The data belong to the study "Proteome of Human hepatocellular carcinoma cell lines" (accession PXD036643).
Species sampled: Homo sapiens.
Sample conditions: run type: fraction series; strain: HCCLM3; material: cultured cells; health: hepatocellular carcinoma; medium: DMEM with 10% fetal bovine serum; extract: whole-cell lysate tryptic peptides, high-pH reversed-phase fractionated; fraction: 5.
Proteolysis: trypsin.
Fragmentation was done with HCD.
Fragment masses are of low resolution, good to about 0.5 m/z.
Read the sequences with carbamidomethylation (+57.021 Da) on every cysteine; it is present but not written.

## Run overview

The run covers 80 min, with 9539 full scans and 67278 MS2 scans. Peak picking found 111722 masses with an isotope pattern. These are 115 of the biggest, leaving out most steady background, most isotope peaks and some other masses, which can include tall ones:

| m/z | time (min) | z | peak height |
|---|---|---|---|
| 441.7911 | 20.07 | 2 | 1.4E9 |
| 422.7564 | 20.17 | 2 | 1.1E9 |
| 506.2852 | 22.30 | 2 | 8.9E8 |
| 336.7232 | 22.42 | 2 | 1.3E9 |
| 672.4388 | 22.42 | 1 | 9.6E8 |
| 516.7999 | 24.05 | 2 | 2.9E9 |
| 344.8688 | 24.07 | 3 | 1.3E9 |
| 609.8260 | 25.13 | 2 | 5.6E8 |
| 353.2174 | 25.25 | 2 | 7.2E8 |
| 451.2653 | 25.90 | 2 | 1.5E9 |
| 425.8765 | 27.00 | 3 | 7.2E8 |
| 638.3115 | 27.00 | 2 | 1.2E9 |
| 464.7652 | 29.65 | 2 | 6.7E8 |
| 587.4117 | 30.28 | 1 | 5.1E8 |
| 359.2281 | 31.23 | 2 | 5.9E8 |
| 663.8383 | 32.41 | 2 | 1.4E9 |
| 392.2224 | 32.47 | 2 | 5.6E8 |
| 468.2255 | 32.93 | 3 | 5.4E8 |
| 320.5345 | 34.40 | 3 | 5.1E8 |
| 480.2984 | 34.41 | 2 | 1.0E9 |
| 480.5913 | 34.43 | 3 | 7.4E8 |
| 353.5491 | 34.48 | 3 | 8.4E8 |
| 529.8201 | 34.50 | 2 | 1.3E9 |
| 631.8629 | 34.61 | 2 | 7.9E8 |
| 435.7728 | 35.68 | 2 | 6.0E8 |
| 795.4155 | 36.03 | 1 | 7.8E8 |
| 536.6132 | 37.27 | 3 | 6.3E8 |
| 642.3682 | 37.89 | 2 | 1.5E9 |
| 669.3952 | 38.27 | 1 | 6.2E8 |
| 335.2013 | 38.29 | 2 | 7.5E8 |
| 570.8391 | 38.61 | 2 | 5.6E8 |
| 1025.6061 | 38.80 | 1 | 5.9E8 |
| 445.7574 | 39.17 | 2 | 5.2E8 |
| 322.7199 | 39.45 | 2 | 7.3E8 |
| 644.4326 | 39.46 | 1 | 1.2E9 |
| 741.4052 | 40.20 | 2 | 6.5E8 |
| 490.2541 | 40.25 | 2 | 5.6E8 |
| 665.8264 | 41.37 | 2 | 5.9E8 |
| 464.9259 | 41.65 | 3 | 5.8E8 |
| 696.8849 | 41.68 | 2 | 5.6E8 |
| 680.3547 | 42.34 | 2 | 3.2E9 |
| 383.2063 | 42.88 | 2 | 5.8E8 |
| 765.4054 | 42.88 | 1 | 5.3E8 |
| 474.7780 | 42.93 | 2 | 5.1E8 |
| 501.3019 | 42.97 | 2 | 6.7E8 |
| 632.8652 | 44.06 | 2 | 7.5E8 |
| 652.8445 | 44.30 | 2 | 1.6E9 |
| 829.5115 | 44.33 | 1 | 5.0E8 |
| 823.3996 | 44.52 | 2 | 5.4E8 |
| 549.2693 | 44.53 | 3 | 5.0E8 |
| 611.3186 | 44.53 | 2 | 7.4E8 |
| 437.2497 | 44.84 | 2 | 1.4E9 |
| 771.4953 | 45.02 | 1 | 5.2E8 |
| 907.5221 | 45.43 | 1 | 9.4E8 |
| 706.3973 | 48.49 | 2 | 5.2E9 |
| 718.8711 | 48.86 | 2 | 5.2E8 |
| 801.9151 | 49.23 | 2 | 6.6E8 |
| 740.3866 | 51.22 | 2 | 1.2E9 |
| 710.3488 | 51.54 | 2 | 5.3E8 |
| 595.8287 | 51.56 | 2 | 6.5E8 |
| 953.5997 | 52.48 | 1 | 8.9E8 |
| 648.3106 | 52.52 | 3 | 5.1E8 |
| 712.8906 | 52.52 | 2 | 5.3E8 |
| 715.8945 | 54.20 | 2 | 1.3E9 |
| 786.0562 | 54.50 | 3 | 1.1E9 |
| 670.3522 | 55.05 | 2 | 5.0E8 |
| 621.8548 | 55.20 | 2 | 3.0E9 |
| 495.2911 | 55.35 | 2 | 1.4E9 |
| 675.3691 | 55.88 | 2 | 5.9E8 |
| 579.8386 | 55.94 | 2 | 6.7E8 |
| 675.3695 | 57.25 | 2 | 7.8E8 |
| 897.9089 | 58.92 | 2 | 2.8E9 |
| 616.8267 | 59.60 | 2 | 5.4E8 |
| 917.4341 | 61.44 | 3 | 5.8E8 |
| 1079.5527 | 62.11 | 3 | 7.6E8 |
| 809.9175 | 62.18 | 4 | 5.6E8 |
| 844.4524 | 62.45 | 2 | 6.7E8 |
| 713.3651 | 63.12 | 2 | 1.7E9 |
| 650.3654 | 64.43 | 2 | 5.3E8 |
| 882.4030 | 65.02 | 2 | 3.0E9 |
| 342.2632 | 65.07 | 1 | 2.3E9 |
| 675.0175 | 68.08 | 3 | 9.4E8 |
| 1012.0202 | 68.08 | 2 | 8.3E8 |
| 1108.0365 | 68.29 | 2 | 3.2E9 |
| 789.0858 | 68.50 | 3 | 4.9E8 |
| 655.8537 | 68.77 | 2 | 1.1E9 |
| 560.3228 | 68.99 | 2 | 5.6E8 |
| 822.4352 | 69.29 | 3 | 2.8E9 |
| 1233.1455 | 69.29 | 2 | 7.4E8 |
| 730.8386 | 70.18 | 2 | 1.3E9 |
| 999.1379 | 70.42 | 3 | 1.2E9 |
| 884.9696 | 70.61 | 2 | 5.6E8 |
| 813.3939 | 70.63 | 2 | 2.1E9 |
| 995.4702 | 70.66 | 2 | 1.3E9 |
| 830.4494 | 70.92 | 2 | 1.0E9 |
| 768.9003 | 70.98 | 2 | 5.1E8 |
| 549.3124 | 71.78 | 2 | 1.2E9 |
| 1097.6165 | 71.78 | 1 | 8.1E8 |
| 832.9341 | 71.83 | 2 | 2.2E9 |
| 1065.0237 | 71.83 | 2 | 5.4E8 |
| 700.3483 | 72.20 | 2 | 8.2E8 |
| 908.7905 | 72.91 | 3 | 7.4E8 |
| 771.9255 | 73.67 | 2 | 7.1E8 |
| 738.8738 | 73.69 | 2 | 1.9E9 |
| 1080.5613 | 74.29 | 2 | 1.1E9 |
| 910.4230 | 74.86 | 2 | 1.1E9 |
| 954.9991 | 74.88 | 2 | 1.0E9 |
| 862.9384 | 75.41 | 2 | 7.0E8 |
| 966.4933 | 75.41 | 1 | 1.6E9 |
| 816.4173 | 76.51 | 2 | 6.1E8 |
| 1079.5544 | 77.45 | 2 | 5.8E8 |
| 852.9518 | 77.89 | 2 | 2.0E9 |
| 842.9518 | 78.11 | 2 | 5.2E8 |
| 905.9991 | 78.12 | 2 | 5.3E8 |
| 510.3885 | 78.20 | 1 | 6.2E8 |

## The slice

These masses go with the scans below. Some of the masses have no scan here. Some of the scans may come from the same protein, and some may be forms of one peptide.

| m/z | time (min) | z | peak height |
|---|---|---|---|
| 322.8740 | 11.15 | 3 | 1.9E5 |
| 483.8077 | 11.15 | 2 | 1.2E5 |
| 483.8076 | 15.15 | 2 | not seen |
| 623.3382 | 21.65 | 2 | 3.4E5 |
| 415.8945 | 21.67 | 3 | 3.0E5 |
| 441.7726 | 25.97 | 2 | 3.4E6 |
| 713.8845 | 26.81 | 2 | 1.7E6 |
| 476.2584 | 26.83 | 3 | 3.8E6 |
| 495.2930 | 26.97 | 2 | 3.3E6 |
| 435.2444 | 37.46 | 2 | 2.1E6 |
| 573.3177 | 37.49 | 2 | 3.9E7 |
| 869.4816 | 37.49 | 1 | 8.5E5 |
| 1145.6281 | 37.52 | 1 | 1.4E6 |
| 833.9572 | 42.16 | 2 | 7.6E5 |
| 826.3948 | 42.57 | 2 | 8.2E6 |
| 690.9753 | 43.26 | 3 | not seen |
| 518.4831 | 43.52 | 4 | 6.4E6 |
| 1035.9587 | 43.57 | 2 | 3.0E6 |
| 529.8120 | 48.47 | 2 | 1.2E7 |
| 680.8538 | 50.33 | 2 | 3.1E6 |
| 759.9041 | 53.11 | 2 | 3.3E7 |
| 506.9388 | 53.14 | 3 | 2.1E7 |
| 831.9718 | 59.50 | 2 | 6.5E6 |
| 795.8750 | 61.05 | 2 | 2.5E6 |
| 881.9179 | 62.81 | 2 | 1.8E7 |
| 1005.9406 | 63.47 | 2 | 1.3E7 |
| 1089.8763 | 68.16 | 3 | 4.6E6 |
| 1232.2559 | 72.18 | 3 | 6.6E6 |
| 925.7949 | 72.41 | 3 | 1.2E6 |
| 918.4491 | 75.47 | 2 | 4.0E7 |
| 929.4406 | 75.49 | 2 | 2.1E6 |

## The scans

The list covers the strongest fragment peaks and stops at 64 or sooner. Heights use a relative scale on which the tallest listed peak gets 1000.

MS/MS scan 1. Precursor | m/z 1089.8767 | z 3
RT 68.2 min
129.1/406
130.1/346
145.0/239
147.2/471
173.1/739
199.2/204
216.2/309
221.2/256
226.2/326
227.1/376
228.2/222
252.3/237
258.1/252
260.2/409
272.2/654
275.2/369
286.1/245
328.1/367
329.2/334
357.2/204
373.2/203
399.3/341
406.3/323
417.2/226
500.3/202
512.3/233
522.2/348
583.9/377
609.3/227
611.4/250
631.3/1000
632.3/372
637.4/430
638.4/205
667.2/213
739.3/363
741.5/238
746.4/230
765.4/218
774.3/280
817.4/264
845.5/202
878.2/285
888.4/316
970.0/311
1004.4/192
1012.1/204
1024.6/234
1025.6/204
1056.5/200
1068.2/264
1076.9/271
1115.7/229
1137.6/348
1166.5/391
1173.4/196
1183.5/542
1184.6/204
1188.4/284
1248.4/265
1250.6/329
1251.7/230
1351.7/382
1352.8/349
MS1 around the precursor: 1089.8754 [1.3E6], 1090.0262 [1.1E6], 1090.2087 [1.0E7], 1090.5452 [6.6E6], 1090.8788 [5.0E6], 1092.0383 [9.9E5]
Match: TAVIDHHNYDISDLGQHTLIVADTENLLK with a sodium ion in place of a proton (+21.982 Da); the site is not settled (fairly confident, 90%)
Protein: Dolichyl-diphosphooligosaccharide--protein glycosyltransferase 48 kDa subunit (DDOST, P39656)
Identified fragments: y_1 +K at 147.2; y_2 +L at 260.2; y_3 +L at 373.2; y_5 +E[Cation:Na]N at 638.4; y_6 +T at 739.3; y_9 +VAD at 1024.6; y_10 +I at 1137.6; y_11 +L at 1250.6; y_12 +T at 1351.7; y_28+++ at 1056.5; b_2 +TA at 173.1; b_3 +V at 272.2; b_5 +ID at 500.3; b_6 +H at 637.4; b_7 +H at 774.3; b_8 +N at 888.4; b_10 +YD at 1166.5; b_10++ at 583.9; b_13++ +ISD at 741.5; y_1-H2O at 129.1; b_15-H2O++ at 817.4; a_2 at 145.0; a_4 at 357.2; y_11 M+1 at 1251.7; y_12 M+1 at 1352.8

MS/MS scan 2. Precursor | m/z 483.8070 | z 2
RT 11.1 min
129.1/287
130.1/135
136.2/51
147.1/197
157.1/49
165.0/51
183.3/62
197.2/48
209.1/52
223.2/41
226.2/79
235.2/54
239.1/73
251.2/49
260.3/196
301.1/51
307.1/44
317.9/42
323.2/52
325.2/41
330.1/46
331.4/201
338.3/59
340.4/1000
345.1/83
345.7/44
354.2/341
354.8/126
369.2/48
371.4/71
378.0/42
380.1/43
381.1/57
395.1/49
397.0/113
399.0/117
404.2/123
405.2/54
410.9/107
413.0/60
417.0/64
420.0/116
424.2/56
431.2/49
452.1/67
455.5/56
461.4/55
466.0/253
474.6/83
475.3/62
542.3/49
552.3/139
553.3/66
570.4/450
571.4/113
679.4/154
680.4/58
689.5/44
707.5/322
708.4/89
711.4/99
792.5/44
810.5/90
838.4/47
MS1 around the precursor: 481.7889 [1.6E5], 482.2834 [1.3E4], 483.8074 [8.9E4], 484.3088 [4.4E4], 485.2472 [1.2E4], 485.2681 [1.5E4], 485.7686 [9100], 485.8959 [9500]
Match: KLLSQHLK (fairly confident, 95%)
Protein: DENN domain-containing protein 5B (DENND5B, Q6ZUT9)
Identified fragments: y_1 +K at 147.1; y_2 +L at 260.3; y_3 +H at 397.0; y_7 at 838.4; y_7++ at 420.0; b_5 at 570.4; b_6 +H at 707.5; y_1-H2O at 129.1; b_3-NH3 at 338.3; b_4-H2O at 424.2; b_5-H2O at 552.3; b_6-H2O at 689.5; a_6 at 679.4; b_6++ or y_6-H2O++ at 354.2; b_7++ or y_7-H2O++ at 410.9; prec-H2O++ at 474.6; b_5 M+1 at 571.4; b_6 M+1 at 708.4

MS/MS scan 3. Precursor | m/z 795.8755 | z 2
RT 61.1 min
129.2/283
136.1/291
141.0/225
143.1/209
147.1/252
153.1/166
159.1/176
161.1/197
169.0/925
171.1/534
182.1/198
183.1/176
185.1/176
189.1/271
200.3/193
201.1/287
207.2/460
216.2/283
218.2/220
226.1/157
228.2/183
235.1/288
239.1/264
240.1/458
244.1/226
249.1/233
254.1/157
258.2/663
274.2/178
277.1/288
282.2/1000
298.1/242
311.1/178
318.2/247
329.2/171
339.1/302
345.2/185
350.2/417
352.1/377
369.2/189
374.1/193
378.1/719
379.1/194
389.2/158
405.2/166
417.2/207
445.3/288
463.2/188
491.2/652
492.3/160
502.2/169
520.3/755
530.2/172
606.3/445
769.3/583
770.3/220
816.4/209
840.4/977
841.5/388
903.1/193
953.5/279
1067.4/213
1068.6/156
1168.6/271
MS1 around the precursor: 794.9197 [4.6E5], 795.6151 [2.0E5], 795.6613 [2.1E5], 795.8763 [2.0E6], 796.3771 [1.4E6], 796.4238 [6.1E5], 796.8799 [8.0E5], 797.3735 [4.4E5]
Match: STSFTNIAYDLCAK (confident, 99%)
Protein: Heparan sulfate 2-O-sulfotransferase 1 (HS2ST1, Q7LGA3)
Identified fragments: y_1 +K at 147.1; y_2 +A at 218.2; y_3 +C at 378.1; y_4 +L at 491.2; y_5 +D at 606.3; y_6 +Y at 769.3; y_7 +A at 840.4; y_8 +I at 953.5; y_9 +N at 1067.4; y_10 +T at 1168.6; b_2 +ST at 189.1; y_1-H2O at 129.2; y_2-NH3 at 201.1; b_2-H2O at 171.1; b_3-H2O at 258.2; b_4-H2O at 405.2; a_2 at 161.1; imm. Y at 136.1; y_3 M+1 at 379.1; y_4 M+1 at 492.3; y_6 M+1 at 770.3; y_7 M+1 at 841.5; y_9 M+1 at 1068.6

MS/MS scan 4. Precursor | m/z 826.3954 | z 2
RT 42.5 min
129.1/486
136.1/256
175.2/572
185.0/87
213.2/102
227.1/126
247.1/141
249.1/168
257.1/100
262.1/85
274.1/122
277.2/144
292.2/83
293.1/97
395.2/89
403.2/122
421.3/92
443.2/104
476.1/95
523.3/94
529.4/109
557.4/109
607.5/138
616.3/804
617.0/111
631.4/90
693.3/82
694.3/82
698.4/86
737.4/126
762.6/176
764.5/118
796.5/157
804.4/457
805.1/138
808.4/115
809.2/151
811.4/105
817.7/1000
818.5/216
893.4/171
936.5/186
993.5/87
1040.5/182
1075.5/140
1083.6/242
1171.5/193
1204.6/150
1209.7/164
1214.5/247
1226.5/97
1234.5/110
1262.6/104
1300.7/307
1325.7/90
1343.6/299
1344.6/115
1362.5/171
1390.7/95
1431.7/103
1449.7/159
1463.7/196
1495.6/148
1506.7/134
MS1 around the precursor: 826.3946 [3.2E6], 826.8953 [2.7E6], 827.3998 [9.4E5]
Match: KYEMFAQTLQQSR, carrying a sodium ion in place of a proton (+21.982 Da) at an undetermined site (fairly confident, 90%)
Protein: Transitional endoplasmic reticulum ATPase (VCP, P55072)
Identified fragments: y_1 +R at 175.2; y_2 +S at 262.1; y_5 +LQQ at 631.4; y_10 at 1209.7; y_12++ +YE[Cation:Na] at 762.6; b_2 +KY at 292.2; b_3 +E[Cation:Na] at 443.2; b_10 at 1262.6; b_11 +Q at 1390.7; y_11-NH3 at 1343.6; y_12-NH3 at 1506.7; b_2-H2O at 274.1; b_4-NH3 at 557.4; a_5 at 693.3; prec-H2O++ at 817.7; imm. Y at 136.1; y_11-NH3 M+1 at 1344.6

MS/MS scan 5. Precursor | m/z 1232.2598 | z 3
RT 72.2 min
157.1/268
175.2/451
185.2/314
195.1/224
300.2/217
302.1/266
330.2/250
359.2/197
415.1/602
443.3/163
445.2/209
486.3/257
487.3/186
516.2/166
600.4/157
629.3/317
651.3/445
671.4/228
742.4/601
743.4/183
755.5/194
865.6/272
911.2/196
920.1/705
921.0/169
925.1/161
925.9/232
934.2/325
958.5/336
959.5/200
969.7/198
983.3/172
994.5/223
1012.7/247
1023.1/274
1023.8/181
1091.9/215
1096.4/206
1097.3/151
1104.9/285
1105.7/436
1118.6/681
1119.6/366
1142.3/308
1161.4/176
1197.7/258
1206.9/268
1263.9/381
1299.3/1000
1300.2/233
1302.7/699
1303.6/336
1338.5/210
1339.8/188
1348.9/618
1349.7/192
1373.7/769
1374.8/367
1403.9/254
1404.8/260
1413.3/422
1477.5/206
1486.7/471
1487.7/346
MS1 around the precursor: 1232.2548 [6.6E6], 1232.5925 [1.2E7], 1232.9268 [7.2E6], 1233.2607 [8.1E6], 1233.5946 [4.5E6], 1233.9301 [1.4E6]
Match: no reliable match

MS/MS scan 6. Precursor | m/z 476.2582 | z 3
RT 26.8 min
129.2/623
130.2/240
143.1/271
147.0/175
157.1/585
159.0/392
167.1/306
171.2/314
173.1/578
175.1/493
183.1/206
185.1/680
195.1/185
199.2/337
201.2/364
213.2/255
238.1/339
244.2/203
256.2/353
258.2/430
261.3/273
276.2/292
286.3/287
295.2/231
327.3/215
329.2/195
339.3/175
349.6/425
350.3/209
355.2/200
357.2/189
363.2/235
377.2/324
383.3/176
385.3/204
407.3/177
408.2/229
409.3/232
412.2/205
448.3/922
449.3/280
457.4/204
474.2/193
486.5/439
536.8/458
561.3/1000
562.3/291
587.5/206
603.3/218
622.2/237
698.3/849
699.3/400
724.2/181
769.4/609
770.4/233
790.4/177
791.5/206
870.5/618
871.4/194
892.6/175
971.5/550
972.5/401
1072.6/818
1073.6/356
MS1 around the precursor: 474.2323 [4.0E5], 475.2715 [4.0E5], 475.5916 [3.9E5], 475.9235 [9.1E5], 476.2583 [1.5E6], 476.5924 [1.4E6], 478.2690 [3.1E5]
Match: PSAVTTTAHLATTR (confident, 99%)
Protein: Three-prime repair exonuclease 1 (TREX1, Q9NSU2)
Identified fragments: y_1 +R at 175.1; y_2 +T at 276.2; y_3 +T at 377.2; y_4 +A at 448.3; y_5 +L at 561.3; y_6 +H at 698.3; y_7 +A at 769.4; y_7++ at 385.3; y_8 +T at 870.5; y_9 +T at 971.5; y_9++ at 486.5; y_10 +T at 1072.6; y_10++ at 536.8; y_12++ +AV at 622.2; b_2 +PS at 185.1; b_3 +A at 256.2; b_4 +V at 355.2; b_2-H2O at 167.1; b_3-H2O at 238.1; a_2 or y_1-H2O at 157.1; y_4 M+1 at 449.3; y_5 M+1 at 562.3; y_6 M+1 at 699.3; y_7 M+1 at 770.4; y_8 M+1 at 871.4; y_9 M+1 at 972.5; y_10 M+1 at 1073.6

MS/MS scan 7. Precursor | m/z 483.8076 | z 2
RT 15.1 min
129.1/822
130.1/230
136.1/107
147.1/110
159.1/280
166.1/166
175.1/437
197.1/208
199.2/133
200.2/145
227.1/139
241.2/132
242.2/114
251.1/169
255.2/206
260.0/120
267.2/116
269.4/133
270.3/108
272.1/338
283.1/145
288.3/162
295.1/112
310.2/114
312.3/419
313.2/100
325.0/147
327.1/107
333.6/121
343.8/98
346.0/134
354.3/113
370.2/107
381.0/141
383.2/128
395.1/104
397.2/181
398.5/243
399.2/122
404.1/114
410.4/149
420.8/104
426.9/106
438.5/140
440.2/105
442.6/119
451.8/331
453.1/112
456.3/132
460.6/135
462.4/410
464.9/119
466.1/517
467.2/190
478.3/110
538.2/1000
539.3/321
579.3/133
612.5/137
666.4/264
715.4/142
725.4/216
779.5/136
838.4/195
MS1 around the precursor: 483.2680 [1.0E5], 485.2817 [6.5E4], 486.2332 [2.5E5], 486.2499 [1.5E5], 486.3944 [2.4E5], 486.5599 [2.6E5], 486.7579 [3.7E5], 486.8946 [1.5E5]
The same precursor as scan 2, but 4 min later. Shared peaks include that scan's y_1, y_2, y_3 and y_7.
Match: KLLSQHLK (fairly confident, 90%)
Protein: DENN domain-containing protein 5B (DENND5B, Q6ZUT9)
Identified fragments: y_1 +K at 147.1; y_2 +L at 260.0; y_3 +H at 397.2; y_5 +SQ at 612.5; y_6 +L at 725.4; y_7 +L at 838.4; y_1-H2O at 129.1; a_3 at 327.1

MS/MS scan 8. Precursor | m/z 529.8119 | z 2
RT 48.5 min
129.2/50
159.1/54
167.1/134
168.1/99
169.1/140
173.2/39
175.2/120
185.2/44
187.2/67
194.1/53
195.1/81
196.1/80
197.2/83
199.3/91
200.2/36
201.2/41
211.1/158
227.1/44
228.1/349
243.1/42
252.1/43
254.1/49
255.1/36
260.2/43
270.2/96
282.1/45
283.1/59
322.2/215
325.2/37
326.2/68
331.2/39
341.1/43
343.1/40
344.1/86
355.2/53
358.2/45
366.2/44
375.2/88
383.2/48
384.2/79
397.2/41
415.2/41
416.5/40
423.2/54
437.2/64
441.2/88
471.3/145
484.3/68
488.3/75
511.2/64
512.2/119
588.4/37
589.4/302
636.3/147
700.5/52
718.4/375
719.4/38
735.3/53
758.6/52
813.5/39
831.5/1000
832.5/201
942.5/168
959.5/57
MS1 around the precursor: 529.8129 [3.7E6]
Match: VQLETLSIR (confident, 99%)
Protein: Small nuclear ribonucleoprotein Sm D1 (SNRPD1, P62314)
Identified fragments: y_1 +R at 175.2; y_3 +SI at 375.2; y_4 +L at 488.3; y_5 +T at 589.4; y_6 +E at 718.4; y_7 +L at 831.5; y_8 +Q at 959.5; b_2 +VQ at 228.1; b_3 +L at 341.1; y_2-H2O at 270.2; y_3-NH3 at 358.2; y_6-H2O at 700.5; y_7-H2O at 813.5; y_8-NH3 at 942.5; b_2-NH3 at 211.1; y_4-NH3 or y_8-H2O++ at 471.3; y_6 M+1 at 719.4; y_7 M+1 at 832.5

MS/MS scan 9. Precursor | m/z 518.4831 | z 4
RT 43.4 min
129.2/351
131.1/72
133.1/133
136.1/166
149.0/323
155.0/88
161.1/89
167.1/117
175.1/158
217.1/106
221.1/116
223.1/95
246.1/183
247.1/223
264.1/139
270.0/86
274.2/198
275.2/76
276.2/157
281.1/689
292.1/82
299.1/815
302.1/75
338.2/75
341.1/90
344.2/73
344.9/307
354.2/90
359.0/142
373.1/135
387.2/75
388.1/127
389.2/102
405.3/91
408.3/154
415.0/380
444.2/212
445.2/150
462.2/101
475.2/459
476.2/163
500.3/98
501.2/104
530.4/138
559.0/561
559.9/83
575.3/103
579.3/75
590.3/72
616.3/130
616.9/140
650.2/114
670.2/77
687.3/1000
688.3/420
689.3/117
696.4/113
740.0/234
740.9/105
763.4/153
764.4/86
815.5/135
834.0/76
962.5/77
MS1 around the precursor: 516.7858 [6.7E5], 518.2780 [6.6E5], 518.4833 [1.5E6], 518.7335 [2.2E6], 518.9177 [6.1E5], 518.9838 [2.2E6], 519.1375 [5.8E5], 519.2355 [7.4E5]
Match: QYLGMSCDGPFKPDHYR (confident, 99%)
Protein: Adenosylhomocysteinase (AHCY, P23526)
Identified fragments: y_1 +R at 175.1; y_2 +Y at 338.2; y_3 +H at 475.2; y_4 +D at 590.3; y_5 +P at 687.3; y_5++ at 344.2; y_6 +K at 815.5; y_6++ at 408.3; y_7 +F at 962.5; y_8++ +P at 530.4; y_9++ +G at 559.0; y_9+++ at 373.1; y_10++ +D at 616.3; y_11++ +C at 696.4; y_12++ +S at 740.0; y_14++ +GM at 834.0; b_2 +QY at 292.1; b_3 +L at 405.3; b_4 +G at 462.2; y_5-NH3 at 670.2; b_3-H2O at 387.2; b_3-NH3 at 388.1; b_4-H2O at 444.2; b_5-H2O at 575.3; a_2 at 264.1; imm. Y at 136.1; y_3 M+1 at 476.2; y_5 M+1 at 688.3

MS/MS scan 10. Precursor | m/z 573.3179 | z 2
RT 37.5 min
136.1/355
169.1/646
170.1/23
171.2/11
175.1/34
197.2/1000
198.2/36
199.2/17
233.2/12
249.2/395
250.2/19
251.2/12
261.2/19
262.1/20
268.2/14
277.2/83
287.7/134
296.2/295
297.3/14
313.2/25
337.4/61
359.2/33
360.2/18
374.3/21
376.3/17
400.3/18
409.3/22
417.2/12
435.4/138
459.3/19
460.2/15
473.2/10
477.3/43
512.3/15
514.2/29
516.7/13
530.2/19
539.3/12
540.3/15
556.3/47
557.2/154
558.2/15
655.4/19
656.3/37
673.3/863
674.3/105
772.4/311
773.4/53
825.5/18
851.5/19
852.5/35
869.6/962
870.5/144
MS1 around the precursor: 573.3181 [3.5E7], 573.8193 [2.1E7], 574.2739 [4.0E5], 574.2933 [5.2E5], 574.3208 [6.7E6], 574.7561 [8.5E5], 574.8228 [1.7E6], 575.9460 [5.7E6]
Match: LYPVVPTNSR (confident, 99%)
Protein: Sterol 26-hydroxylase, mitochondrial (CYP27A1, Q02318)
Identified fragments: y_1 +R at 175.1; y_4 +TNS at 477.3; y_5++ +P at 287.7; y_6 +V at 673.3; y_6++ at 337.4; y_7 +V at 772.4; y_8 +P at 869.6; y_8++ at 435.4; b_2 +LY at 277.2; b_3 +P at 374.3; y_3-NH3 at 359.2; y_5-H2O at 556.3; y_5-NH3 at 557.2; y_6-NH3 at 656.3; y_8-NH3 at 852.5; a_2 at 249.2; imm. Y at 136.1; y_5-NH3 M+1 at 558.2; y_6 M+1 at 674.3; y_7 M+1 at 773.4; y_8 M+1 at 870.5

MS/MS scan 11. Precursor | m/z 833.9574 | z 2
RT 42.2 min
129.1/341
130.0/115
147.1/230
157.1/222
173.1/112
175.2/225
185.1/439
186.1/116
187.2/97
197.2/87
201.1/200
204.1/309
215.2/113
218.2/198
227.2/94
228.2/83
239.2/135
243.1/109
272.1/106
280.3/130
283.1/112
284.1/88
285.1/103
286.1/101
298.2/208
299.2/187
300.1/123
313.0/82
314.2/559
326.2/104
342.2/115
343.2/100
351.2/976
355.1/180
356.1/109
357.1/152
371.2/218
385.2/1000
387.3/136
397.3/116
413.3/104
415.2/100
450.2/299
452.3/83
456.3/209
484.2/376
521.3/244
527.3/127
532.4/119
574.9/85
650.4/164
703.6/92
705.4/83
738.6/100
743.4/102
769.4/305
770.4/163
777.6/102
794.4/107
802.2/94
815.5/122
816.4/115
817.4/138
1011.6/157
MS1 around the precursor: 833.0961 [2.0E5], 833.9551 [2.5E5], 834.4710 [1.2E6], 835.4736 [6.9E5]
Match: LTTVQIGHDNSGLLAK (fairly confident, 90%)
Protein: DENN domain-containing protein 5B (DENND5B, Q6ZUT9)
Identified fragments: y_1 +K at 147.1; y_2 +A at 218.2; y_8 at 817.4; y_10 +GH at 1011.6; y_15++ at 777.6; b_2 +LT at 215.2; b_4 +TV at 415.2; y_1-H2O at 129.1; y_2-NH3 at 201.1; y_3-NH3 at 314.2; b_2-H2O at 197.2; b_3-H2O at 298.2; b_4-H2O at 397.3; a_4 at 387.3

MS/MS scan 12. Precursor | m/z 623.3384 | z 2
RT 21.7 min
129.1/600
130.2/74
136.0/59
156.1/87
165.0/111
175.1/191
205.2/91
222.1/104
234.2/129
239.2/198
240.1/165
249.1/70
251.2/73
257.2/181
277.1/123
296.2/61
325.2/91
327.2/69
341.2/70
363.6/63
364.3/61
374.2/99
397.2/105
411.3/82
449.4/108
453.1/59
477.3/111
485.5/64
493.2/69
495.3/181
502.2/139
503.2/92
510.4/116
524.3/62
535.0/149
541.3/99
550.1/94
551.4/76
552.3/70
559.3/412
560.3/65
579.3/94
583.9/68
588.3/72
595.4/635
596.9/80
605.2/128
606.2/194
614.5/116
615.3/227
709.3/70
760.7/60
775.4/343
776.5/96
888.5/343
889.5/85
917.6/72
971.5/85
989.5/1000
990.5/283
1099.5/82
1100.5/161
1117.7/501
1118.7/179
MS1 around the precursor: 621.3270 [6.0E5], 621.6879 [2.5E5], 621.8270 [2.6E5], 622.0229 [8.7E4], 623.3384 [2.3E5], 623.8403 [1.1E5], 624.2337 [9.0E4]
Match: KQTLCLQAQR (confident, 99%)
Protein: WASH complex subunit 2A (WASHC2A, Q641Q2)
Identified fragments: y_1 +R at 175.1; y_3 +AQ at 374.2; y_4 +Q at 502.2; y_5 +L at 615.3; y_6 +C at 775.4; y_7 +L at 888.5; y_8 +T at 989.5; y_8++ at 495.3; y_9 +Q at 1117.7; y_9++ at 559.3; b_2 +KQ at 257.2; y_8-H2O at 971.5; y_9-NH3 at 1100.5; b_2-H2O at 239.2; b_3-NH3 at 341.2; prec-H2O++ at 614.5; y_6 M+1 at 776.5; y_7 M+1 at 889.5; y_8 M+1 at 990.5; y_9 M+1 at 1118.7

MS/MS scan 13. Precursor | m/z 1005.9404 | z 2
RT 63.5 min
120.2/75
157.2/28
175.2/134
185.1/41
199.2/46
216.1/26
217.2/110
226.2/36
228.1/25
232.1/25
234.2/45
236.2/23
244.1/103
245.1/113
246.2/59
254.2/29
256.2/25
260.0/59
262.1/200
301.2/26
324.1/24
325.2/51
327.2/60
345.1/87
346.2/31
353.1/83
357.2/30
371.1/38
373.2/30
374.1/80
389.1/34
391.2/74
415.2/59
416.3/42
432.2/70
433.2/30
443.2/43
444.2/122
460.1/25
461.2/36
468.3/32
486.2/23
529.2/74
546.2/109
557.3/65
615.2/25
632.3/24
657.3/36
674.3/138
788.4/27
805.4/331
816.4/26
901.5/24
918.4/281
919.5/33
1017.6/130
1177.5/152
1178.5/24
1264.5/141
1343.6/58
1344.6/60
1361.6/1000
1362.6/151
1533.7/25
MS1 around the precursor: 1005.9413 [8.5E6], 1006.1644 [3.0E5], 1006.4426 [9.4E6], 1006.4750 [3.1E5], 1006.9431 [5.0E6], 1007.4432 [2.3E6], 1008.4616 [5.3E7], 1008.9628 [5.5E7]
Match: FNESGDPSCVIMQNWAR (confident, 99%)
Protein: Spliceosome associated factor 3, U4/U6 recycling protein (SART3, Q15020)
Identified fragments: y_1 +R at 175.2; y_2 +A at 246.2; y_3 +W at 432.2; y_4 +N at 546.2; y_5 +Q at 674.3; y_6 +M at 805.4; y_7 +I at 918.4; y_8 +V at 1017.6; y_9 +C at 1177.5; y_10 +S at 1264.5; y_11 +P at 1361.6; y_13 +GD at 1533.7; b_2 +FN at 262.1; b_3 +E at 391.2; y_2-H2O at 228.1; y_3-NH3 at 415.2; y_4-NH3 at 529.2; y_5-NH3 at 657.3; y_6-NH3 at 788.4; y_7-NH3 at 901.5; y_11-H2O at 1343.6; y_11-NH3 at 1344.6; b_2-H2O at 244.1; b_2-NH3 at 245.1; b_3-H2O at 373.2; b_3-NH3 at 374.1; b_4-H2O at 460.1; b_4-NH3 at 461.2; b_6-H2O at 632.3; b_8-H2O at 816.4; a_2 at 234.2; y_7 M+1 at 919.5; y_11 M+1 at 1362.6

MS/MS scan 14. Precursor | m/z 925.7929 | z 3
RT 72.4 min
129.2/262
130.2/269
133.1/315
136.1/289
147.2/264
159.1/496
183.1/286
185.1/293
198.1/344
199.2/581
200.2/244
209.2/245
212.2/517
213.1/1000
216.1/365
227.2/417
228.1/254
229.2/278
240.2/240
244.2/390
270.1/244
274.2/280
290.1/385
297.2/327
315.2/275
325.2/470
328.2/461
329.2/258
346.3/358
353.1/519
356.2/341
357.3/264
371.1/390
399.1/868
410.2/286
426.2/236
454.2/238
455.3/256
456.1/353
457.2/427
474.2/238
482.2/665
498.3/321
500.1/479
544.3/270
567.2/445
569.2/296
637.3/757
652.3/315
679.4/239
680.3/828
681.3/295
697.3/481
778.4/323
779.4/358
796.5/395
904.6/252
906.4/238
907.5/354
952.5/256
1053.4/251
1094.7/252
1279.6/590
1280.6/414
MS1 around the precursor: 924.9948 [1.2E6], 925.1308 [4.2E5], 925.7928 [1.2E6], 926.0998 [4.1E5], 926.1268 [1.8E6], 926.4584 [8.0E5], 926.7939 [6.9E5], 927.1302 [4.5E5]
Match: QPFPNIVQLGLCEPETSEVYQQAK (fairly confident, 90%)
Protein: Apoptotic protease-activating factor 1 (APAF1, O14727)
Identified fragments: y_1 +K at 147.2; y_3 +QA at 346.3; y_4 +Q at 474.2; y_5 +Y at 637.3; y_8 +SEV at 952.5; y_9 +T at 1053.4; y_11 +PE at 1279.6; b_6 at 697.3; b_7 +V at 796.5; b_10 +QLG at 1094.7; y_1-H2O at 129.2; y_1-NH3 at 130.2; y_3-H2O at 328.2; b_2-NH3 at 209.2; b_6-H2O at 679.4; b_7-H2O at 778.4; b_8-H2O at 906.4; a_2 at 198.1; imm. Y at 136.1; y_11 M+1 at 1280.6

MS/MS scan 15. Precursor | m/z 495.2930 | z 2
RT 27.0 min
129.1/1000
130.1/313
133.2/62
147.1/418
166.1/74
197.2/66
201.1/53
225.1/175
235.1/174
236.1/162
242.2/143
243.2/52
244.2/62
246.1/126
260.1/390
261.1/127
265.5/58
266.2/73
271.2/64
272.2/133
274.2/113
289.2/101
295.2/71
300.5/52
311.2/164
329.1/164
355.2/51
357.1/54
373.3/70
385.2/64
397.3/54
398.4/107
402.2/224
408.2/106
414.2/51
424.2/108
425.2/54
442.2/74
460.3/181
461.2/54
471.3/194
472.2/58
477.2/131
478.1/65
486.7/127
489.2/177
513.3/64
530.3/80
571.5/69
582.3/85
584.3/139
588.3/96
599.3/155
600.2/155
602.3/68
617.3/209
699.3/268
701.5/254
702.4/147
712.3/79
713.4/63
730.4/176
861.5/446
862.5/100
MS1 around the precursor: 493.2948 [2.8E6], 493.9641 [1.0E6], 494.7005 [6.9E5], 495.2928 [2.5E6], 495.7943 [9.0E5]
Match: KCIQSILK (confident, 99%)
Protein: Nuclear pore complex protein Nup88 (NUP88, Q99567)
Identified fragments: y_1 +K at 147.1; y_2 +L at 260.1; y_3 +I at 373.3; y_4 +S at 460.3; y_5 +Q at 588.3; y_6 +I at 701.5; y_7 +C at 861.5; b_2 +KC at 289.2; b_3 +I at 402.2; b_4 +Q at 530.3; b_5 +S at 617.3; b_6 +I at 730.4; y_1-H2O at 129.1; y_2-H2O at 242.2; y_3-H2O at 355.2; y_4-H2O at 442.2; b_2-H2O at 271.2; b_2-NH3 at 272.2; b_3-NH3 at 385.2; b_4-NH3 at 513.3; b_5-H2O at 599.3; b_5-NH3 at 600.2; b_6-H2O at 712.3; y_4 M+1 at 461.2; y_6 M+1 at 702.4; y_7 M+1 at 862.5

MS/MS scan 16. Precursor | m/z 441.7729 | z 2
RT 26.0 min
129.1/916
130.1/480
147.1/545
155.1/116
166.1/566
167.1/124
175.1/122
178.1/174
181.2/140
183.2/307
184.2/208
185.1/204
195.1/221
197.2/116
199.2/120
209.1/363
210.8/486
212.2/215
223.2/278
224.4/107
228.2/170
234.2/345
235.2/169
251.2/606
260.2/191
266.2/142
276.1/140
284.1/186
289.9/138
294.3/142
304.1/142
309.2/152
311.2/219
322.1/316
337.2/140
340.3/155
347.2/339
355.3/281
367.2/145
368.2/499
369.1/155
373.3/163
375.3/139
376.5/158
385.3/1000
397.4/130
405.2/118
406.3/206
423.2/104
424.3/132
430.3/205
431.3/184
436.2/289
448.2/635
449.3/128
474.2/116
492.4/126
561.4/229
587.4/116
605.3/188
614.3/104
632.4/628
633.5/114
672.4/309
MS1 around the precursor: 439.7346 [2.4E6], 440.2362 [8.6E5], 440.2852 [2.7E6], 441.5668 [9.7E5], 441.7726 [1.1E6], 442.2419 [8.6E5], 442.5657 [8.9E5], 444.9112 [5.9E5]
Match: IHALTSLK (confident, 99%)
Protein: Serine/threonine-protein kinase ATR (ATR, Q13535)
Identified fragments: y_1 +K at 147.1; y_2 +L at 260.2; y_3 +S at 347.2; y_4 +T at 448.2; y_5 +L at 561.4; y_6 +A at 632.4; y_7++ +H at 385.3; b_2 +IH at 251.2; b_3 +A at 322.1; y_1-H2O at 129.1; b_3-H2O at 304.1; b_6-H2O at 605.3; a_2 at 223.2; a_3 at 294.3; y_4 M+1 at 449.3; y_6 M+1 at 633.5

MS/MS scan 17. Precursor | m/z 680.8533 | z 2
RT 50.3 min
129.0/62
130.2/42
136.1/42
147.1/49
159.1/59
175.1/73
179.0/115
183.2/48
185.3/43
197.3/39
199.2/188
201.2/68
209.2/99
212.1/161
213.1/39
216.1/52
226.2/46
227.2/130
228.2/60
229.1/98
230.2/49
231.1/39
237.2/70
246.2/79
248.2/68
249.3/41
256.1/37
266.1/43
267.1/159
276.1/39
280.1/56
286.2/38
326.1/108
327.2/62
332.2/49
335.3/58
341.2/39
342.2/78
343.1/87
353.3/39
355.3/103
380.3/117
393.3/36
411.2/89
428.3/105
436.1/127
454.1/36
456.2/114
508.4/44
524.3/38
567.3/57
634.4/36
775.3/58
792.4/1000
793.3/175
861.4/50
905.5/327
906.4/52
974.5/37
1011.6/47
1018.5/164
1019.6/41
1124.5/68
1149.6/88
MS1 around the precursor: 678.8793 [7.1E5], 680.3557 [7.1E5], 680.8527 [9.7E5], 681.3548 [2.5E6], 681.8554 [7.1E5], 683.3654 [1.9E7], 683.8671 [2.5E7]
Match: GGPMLLPQTYGAR (confident, 99%)
Protein: Spliceosome associated factor 3, U4/U6 recycling protein (SART3, Q15020)
Identified fragments: y_1 +R at 175.1; y_2 +A at 246.2; y_5 +TYG at 567.3; y_7 +PQ at 792.4; y_8 +L at 905.5; y_9 +L at 1018.5; y_10 +M at 1149.6; b_3 +GGP at 212.1; b_4 +M at 343.1; b_5 +L at 456.2; y_2-NH3 at 229.1; y_3-NH3 at 286.2; y_7-NH3 at 775.3; b_4-NH3 at 326.1; a_5 at 428.3; imm. Y at 136.1; y_7 M+1 at 793.3; y_8 M+1 at 906.4; y_9 M+1 at 1019.6

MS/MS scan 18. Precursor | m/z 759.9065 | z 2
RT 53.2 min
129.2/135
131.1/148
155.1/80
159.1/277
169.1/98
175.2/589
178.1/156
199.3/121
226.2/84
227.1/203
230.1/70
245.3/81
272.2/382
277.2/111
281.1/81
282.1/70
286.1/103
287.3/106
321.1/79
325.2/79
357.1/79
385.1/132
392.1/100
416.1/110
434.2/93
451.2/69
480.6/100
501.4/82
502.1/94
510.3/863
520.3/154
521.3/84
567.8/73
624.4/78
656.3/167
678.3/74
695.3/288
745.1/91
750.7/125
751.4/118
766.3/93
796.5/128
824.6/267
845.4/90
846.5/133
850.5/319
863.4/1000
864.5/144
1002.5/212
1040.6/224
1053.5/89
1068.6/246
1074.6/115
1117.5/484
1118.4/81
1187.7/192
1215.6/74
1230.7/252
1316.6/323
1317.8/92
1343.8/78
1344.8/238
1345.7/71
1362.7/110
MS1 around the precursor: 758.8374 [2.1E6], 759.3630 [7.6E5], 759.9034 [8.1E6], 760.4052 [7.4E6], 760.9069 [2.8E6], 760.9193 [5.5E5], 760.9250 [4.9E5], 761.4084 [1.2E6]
Match: SALIDRPAPFFER (confident, 99%)
Protein: Band 4.1-like protein 1 (EPB41L1, Q9H4G0)
Identified fragments: y_1 +R at 175.2; y_3 +FE at 451.2; y_5 +PF at 695.3; y_6 +A at 766.3; y_7 +P at 863.4; y_8++ +R at 510.3; y_9++ +D at 567.8; y_10++ +I at 624.4; b_2 +SA at 159.1; b_3 +L at 272.2; b_4 +I at 385.1; b_6 +DR at 656.3; b_8 +PA at 824.6; b_10 +PF at 1068.6; b_11 +F at 1215.6; b_12 +E at 1344.8; y_2-H2O at 286.1; y_3-NH3 at 434.2; y_5-NH3 at 678.3; y_7-H2O at 845.4; y_11-NH3 at 1343.8; a_2 at 131.1; a_8 at 796.5; a_10 at 1040.6; a_11 at 1187.7; y_7 M+1 at 864.5; b_12 M+1 at 1345.7

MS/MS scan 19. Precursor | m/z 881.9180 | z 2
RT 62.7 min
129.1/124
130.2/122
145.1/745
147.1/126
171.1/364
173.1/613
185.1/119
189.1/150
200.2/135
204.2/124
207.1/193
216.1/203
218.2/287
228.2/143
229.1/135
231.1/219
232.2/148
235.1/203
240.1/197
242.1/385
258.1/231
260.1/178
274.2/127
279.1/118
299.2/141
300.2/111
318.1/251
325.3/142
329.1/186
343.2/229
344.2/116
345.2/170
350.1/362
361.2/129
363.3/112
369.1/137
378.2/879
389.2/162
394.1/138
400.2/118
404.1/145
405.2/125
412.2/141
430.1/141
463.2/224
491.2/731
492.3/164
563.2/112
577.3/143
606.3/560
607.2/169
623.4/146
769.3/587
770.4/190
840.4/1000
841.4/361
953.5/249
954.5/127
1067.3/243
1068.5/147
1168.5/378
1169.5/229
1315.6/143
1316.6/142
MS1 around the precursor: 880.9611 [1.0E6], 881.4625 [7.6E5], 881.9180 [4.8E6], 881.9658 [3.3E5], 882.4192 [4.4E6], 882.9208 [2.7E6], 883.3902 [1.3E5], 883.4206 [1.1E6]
Against scan 3, the neutral mass is about 172.09 Da heavier. The peaks in common include that scan's y_2, y_3, y_4, y_5, y_6, y_7, y_8 and y_10. Moved by the same mass: that scan's b_2 to 361.2 (b_4 here).
Match: TASTSFTNIAYDLCAK (confident, 99%)
Protein: Heparan sulfate 2-O-sulfotransferase 1 (HS2ST1, Q7LGA3)
Identified fragments: y_1 +K at 147.1; y_2 +A at 218.2; y_3 +C at 378.2; y_4 +L at 491.2; y_5 +D at 606.3; y_6 +Y at 769.3; y_7 +A at 840.4; y_8 +I at 953.5; y_10 +TN at 1168.5; y_11 +F at 1315.6; b_2 +TA at 173.1; b_3 +S at 260.1; b_4 +T at 361.2; y_1-H2O at 129.1; y_2-H2O at 200.2; b_3-H2O at 242.1; b_4-H2O at 343.2; b_5-H2O at 430.1; b_6-H2O at 577.3; a_2 at 145.1; y_4 M+1 at 492.3; y_5 M+1 at 607.2; y_6 M+1 at 770.4; y_7 M+1 at 841.4; y_8 M+1 at 954.5; y_10 M+1 at 1169.5; y_11 M+1 at 1316.6

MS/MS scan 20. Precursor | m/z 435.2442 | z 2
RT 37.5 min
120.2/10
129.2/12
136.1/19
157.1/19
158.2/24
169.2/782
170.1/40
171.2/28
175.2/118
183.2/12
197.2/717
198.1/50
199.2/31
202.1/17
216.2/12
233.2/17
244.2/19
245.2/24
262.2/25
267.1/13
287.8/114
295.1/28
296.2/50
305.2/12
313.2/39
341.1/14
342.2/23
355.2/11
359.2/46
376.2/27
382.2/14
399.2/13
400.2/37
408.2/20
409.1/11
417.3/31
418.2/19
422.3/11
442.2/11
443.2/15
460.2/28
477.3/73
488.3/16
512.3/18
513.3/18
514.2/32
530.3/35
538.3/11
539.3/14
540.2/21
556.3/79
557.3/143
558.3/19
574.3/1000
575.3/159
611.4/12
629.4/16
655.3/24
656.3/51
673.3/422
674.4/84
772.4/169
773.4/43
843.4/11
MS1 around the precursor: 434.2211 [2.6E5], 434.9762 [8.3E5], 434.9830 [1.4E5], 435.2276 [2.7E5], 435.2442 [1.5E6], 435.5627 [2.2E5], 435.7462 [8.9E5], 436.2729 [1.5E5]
Relative to scan 10, this peptide measures about 276.15 Da lighter. Recurring here: that scan's y_1, y_4, y_5++, y_6 and y_7.
Match: PVVPTNSR (confident, 99%)
Protein: Sterol 26-hydroxylase, mitochondrial (CYP27A1, Q02318)
Identified fragments: y_1 +R at 175.2; y_2 +S at 262.2; y_3 +N at 376.2; y_4 +T at 477.3; y_5 +P at 574.3; y_5++ at 287.8; y_6 +V at 673.3; y_7 +V at 772.4; b_2 +PV at 197.2; b_3 +V at 296.2; y_1-NH3 at 158.2; y_2-NH3 at 245.2; y_3-NH3 at 359.2; y_4-NH3 at 460.2; y_5-H2O at 556.3; y_5-NH3 at 557.3; y_6-H2O at 655.3; y_6-NH3 at 656.3; a_2 at 169.2; y_5-NH3 M+1 at 558.3; y_5 M+1 at 575.3; y_6 M+1 at 674.4; y_7 M+1 at 773.4

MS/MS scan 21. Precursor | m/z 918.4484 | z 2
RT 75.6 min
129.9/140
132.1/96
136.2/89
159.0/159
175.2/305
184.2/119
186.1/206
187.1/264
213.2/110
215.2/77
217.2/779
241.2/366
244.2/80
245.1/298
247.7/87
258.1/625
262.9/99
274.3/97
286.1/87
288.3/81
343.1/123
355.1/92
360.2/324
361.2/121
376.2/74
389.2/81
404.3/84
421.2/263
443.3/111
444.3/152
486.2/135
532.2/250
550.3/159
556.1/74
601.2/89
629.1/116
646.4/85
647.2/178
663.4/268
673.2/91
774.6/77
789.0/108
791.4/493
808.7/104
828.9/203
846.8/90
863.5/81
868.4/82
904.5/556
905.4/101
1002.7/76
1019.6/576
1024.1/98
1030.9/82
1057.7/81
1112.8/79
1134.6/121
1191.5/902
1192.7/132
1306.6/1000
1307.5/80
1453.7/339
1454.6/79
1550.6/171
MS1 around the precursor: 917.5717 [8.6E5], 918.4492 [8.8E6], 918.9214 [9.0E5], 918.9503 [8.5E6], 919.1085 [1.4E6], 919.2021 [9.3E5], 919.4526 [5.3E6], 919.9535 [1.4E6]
Match: WVPFDGDDIQLEFVR (confident, 99%)
Protein: Dolichyl-diphosphooligosaccharide--protein glycosyltransferase 48 kDa subunit (DDOST, P39656)
Identified fragments: y_1 +R at 175.2; y_2 +V at 274.3; y_3 +F at 421.2; y_4 +E at 550.3; y_5 +L at 663.4; y_6 +Q at 791.4; y_7 +I at 904.5; y_8 +D at 1019.6; y_9 +D at 1134.6; y_10 +G at 1191.5; y_11 +D at 1306.6; y_12 +F at 1453.7; y_13 +P at 1550.6; b_2 +WV at 286.1; y_3-NH3 at 404.3; y_4-H2O at 532.2; y_5-NH3 at 646.4; y_6-NH3 at 774.6; a_2 at 258.1; a_3 at 355.1; y_7 M+1 at 905.4; y_10 M+1 at 1192.7; y_11 M+1 at 1307.5; y_12 M+1 at 1454.6

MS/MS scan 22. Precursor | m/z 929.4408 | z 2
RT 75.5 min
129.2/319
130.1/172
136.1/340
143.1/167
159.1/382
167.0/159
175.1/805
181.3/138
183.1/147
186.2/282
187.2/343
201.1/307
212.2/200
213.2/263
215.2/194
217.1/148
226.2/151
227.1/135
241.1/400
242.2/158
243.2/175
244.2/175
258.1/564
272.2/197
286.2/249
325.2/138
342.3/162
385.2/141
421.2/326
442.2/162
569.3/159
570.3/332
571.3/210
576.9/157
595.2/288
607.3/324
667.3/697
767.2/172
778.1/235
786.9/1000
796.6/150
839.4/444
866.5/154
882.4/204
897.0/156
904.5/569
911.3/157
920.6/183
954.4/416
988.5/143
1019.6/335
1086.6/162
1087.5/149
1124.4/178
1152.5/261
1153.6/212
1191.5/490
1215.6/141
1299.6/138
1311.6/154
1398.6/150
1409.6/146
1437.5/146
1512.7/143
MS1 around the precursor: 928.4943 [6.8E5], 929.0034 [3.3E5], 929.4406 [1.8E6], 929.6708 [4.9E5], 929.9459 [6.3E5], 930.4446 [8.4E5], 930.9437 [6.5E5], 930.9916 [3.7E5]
Match: WVPFDGDDIQLEFVR with a sodium ion in place of a proton (+21.982 Da) (unlocalised) (tentative, 40%)
Protein: Dolichyl-diphosphooligosaccharide--protein glycosyltransferase 48 kDa subunit (DDOST, P39656), if the peptide is right
Identified fragments: y_1 +R at 175.1; y_3 +FV at 421.2; y_7 at 904.5; y_8 +D at 1019.6; y_10 +GD at 1191.5; y_13++ +PFD[Cation:Na] at 786.9; b_2 +WV at 286.2; b_5 +PFD[Cation:Na] at 667.3; b_7 +GD at 839.4; b_8 +D at 954.4; b_12 at 1437.5; y_11-NH3 at 1311.6; a_2 at 258.1; a_12 at 1409.6; prec-H2O++ at 920.6

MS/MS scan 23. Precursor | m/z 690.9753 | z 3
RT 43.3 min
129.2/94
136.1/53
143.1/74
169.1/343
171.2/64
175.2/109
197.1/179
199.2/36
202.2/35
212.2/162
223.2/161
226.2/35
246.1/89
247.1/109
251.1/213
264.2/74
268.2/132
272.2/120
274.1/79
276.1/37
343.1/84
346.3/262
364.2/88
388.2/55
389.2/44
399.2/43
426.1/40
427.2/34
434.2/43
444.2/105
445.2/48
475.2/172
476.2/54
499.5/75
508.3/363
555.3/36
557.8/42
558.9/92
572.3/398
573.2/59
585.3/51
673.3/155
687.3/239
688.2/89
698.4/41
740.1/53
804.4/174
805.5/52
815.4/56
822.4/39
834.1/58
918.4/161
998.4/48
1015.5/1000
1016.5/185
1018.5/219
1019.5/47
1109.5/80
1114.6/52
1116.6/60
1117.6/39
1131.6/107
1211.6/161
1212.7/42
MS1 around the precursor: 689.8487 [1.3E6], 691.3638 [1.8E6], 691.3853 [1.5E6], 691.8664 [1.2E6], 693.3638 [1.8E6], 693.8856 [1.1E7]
Same neutral mass as scan 9, at another charge and at about the same time. Shared peaks include scan 9's y_1, y_3, y_5, y_6, y_9++, y_12++ and y_14++.
Match: QYLGMSCDGPFKPDHYR (confident, 99%)
Protein: Adenosylhomocysteinase (AHCY, P23526)
Identified fragments: y_1 +R at 175.2; y_3 +HY at 475.2; y_5 +PD at 687.3; y_6 +K at 815.4; y_9 +GPF at 1116.6; y_9++ at 558.9; y_12++ +SCD at 740.1; y_14++ +GM at 834.1; b_10 at 1109.5; b_10++ at 555.3; y_4-H2O at 572.3; b_2-H2O at 274.1; b_3-NH3 at 388.2; b_4-H2O at 444.2; b_7-H2O at 822.4; a_2 at 264.2; a_4 at 434.2; imm. Y at 136.1; y_3 M+1 at 476.2; y_5 M+1 at 688.2; y_9 M+1 at 1117.6

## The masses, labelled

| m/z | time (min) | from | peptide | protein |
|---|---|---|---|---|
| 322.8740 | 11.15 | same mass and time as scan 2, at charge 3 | KLLSQHLK | DENND5B |
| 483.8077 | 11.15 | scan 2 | KLLSQHLK | DENND5B |
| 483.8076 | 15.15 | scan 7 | KLLSQHLK | DENND5B |
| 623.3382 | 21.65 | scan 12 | KQTLCLQAQR | WASHC2A |
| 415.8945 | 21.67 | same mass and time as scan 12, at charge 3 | KQTLCLQAQR | WASHC2A |
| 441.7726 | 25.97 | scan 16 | IHALTSLK | ATR |
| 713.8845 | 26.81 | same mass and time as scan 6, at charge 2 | PSAVTTTAHLATTR | TREX1 |
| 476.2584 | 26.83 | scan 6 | PSAVTTTAHLATTR | TREX1 |
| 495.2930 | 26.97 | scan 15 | KCIQSILK | NUP88 |
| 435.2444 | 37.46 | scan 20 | PVVPTNSR | CYP27A1 |
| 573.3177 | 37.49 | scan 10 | LYPVVPTNSR | CYP27A1 |
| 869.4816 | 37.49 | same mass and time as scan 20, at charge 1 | PVVPTNSR | CYP27A1 |
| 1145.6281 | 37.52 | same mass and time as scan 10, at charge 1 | LYPVVPTNSR | CYP27A1 |
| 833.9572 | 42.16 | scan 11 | LTTVQIGHDNSGLLAK | DENND5B |
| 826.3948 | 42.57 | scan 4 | KYEMFAQTLQQSR with a sodium ion in place of a proton (+21.982 Da) (unlocalised) | VCP |
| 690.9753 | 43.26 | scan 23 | QYLGMSCDGPFKPDHYR | AHCY |
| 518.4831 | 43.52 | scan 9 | QYLGMSCDGPFKPDHYR | AHCY |
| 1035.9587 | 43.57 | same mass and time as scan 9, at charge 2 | QYLGMSCDGPFKPDHYR | AHCY |
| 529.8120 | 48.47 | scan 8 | VQLETLSIR | SNRPD1 |
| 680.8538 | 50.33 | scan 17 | GGPMLLPQTYGAR | SART3 |
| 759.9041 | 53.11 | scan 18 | SALIDRPAPFFER | EPB41L1 |
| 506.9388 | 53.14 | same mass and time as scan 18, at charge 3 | SALIDRPAPFFER | EPB41L1 |
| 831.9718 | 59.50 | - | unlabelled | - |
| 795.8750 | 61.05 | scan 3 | STSFTNIAYDLCAK | HS2ST1 |
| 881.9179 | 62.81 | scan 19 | TASTSFTNIAYDLCAK | HS2ST1 |
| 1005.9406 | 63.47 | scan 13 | FNESGDPSCVIMQNWAR | SART3 |
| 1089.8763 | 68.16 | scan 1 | TAVIDHHNYDISDLGQHTLIVADTENLLK and a sodium ion in place of a proton (+21.982 Da), position not fixed by the fragments | DDOST |
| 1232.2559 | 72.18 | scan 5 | unlabelled | - |
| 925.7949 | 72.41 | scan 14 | QPFPNIVQLGLCEPETSEVYQQAK | APAF1 |
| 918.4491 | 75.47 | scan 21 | WVPFDGDDIQLEFVR | DDOST |
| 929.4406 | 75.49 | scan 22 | WVPFDGDDIQLEFVR plus a sodium ion in place of a proton (+21.982 Da), site not determined (only a guess) | DDOST, if the peptide is right |

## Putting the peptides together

- Scans 1 and 21: 2 peptides of Dolichyl-diphosphooligosaccharide--protein glycosyltransferase 48 kDa subunit (DDOST, P39656). These scans cover residues 154-182 and 345-359 of its 456 residues. Scan 22 may belong here too.
- Scans 2, 7 and 11: 2 peptides of DENN domain-containing protein 5B (DENND5B, Q6ZUT9). These scans cover residues 877-884 and 990-1005 of its 1274 residues.
- Scans 3 and 19: 2 peptides of Heparan sulfate 2-O-sulfotransferase 1 (HS2ST1, Q7LGA3). These scans cover residues 84-99 of its 356 residues.
- Scans 10 and 20: 2 peptides of Sterol 26-hydroxylase, mitochondrial (CYP27A1, Q02318). These scans cover residues 396-405 of its 531 residues.
- Scans 13 and 17: 2 peptides of Spliceosome associated factor 3, U4/U6 recycling protein (SART3, Q15020). These scans cover residues 464-480 and 894-906 of its 963 residues.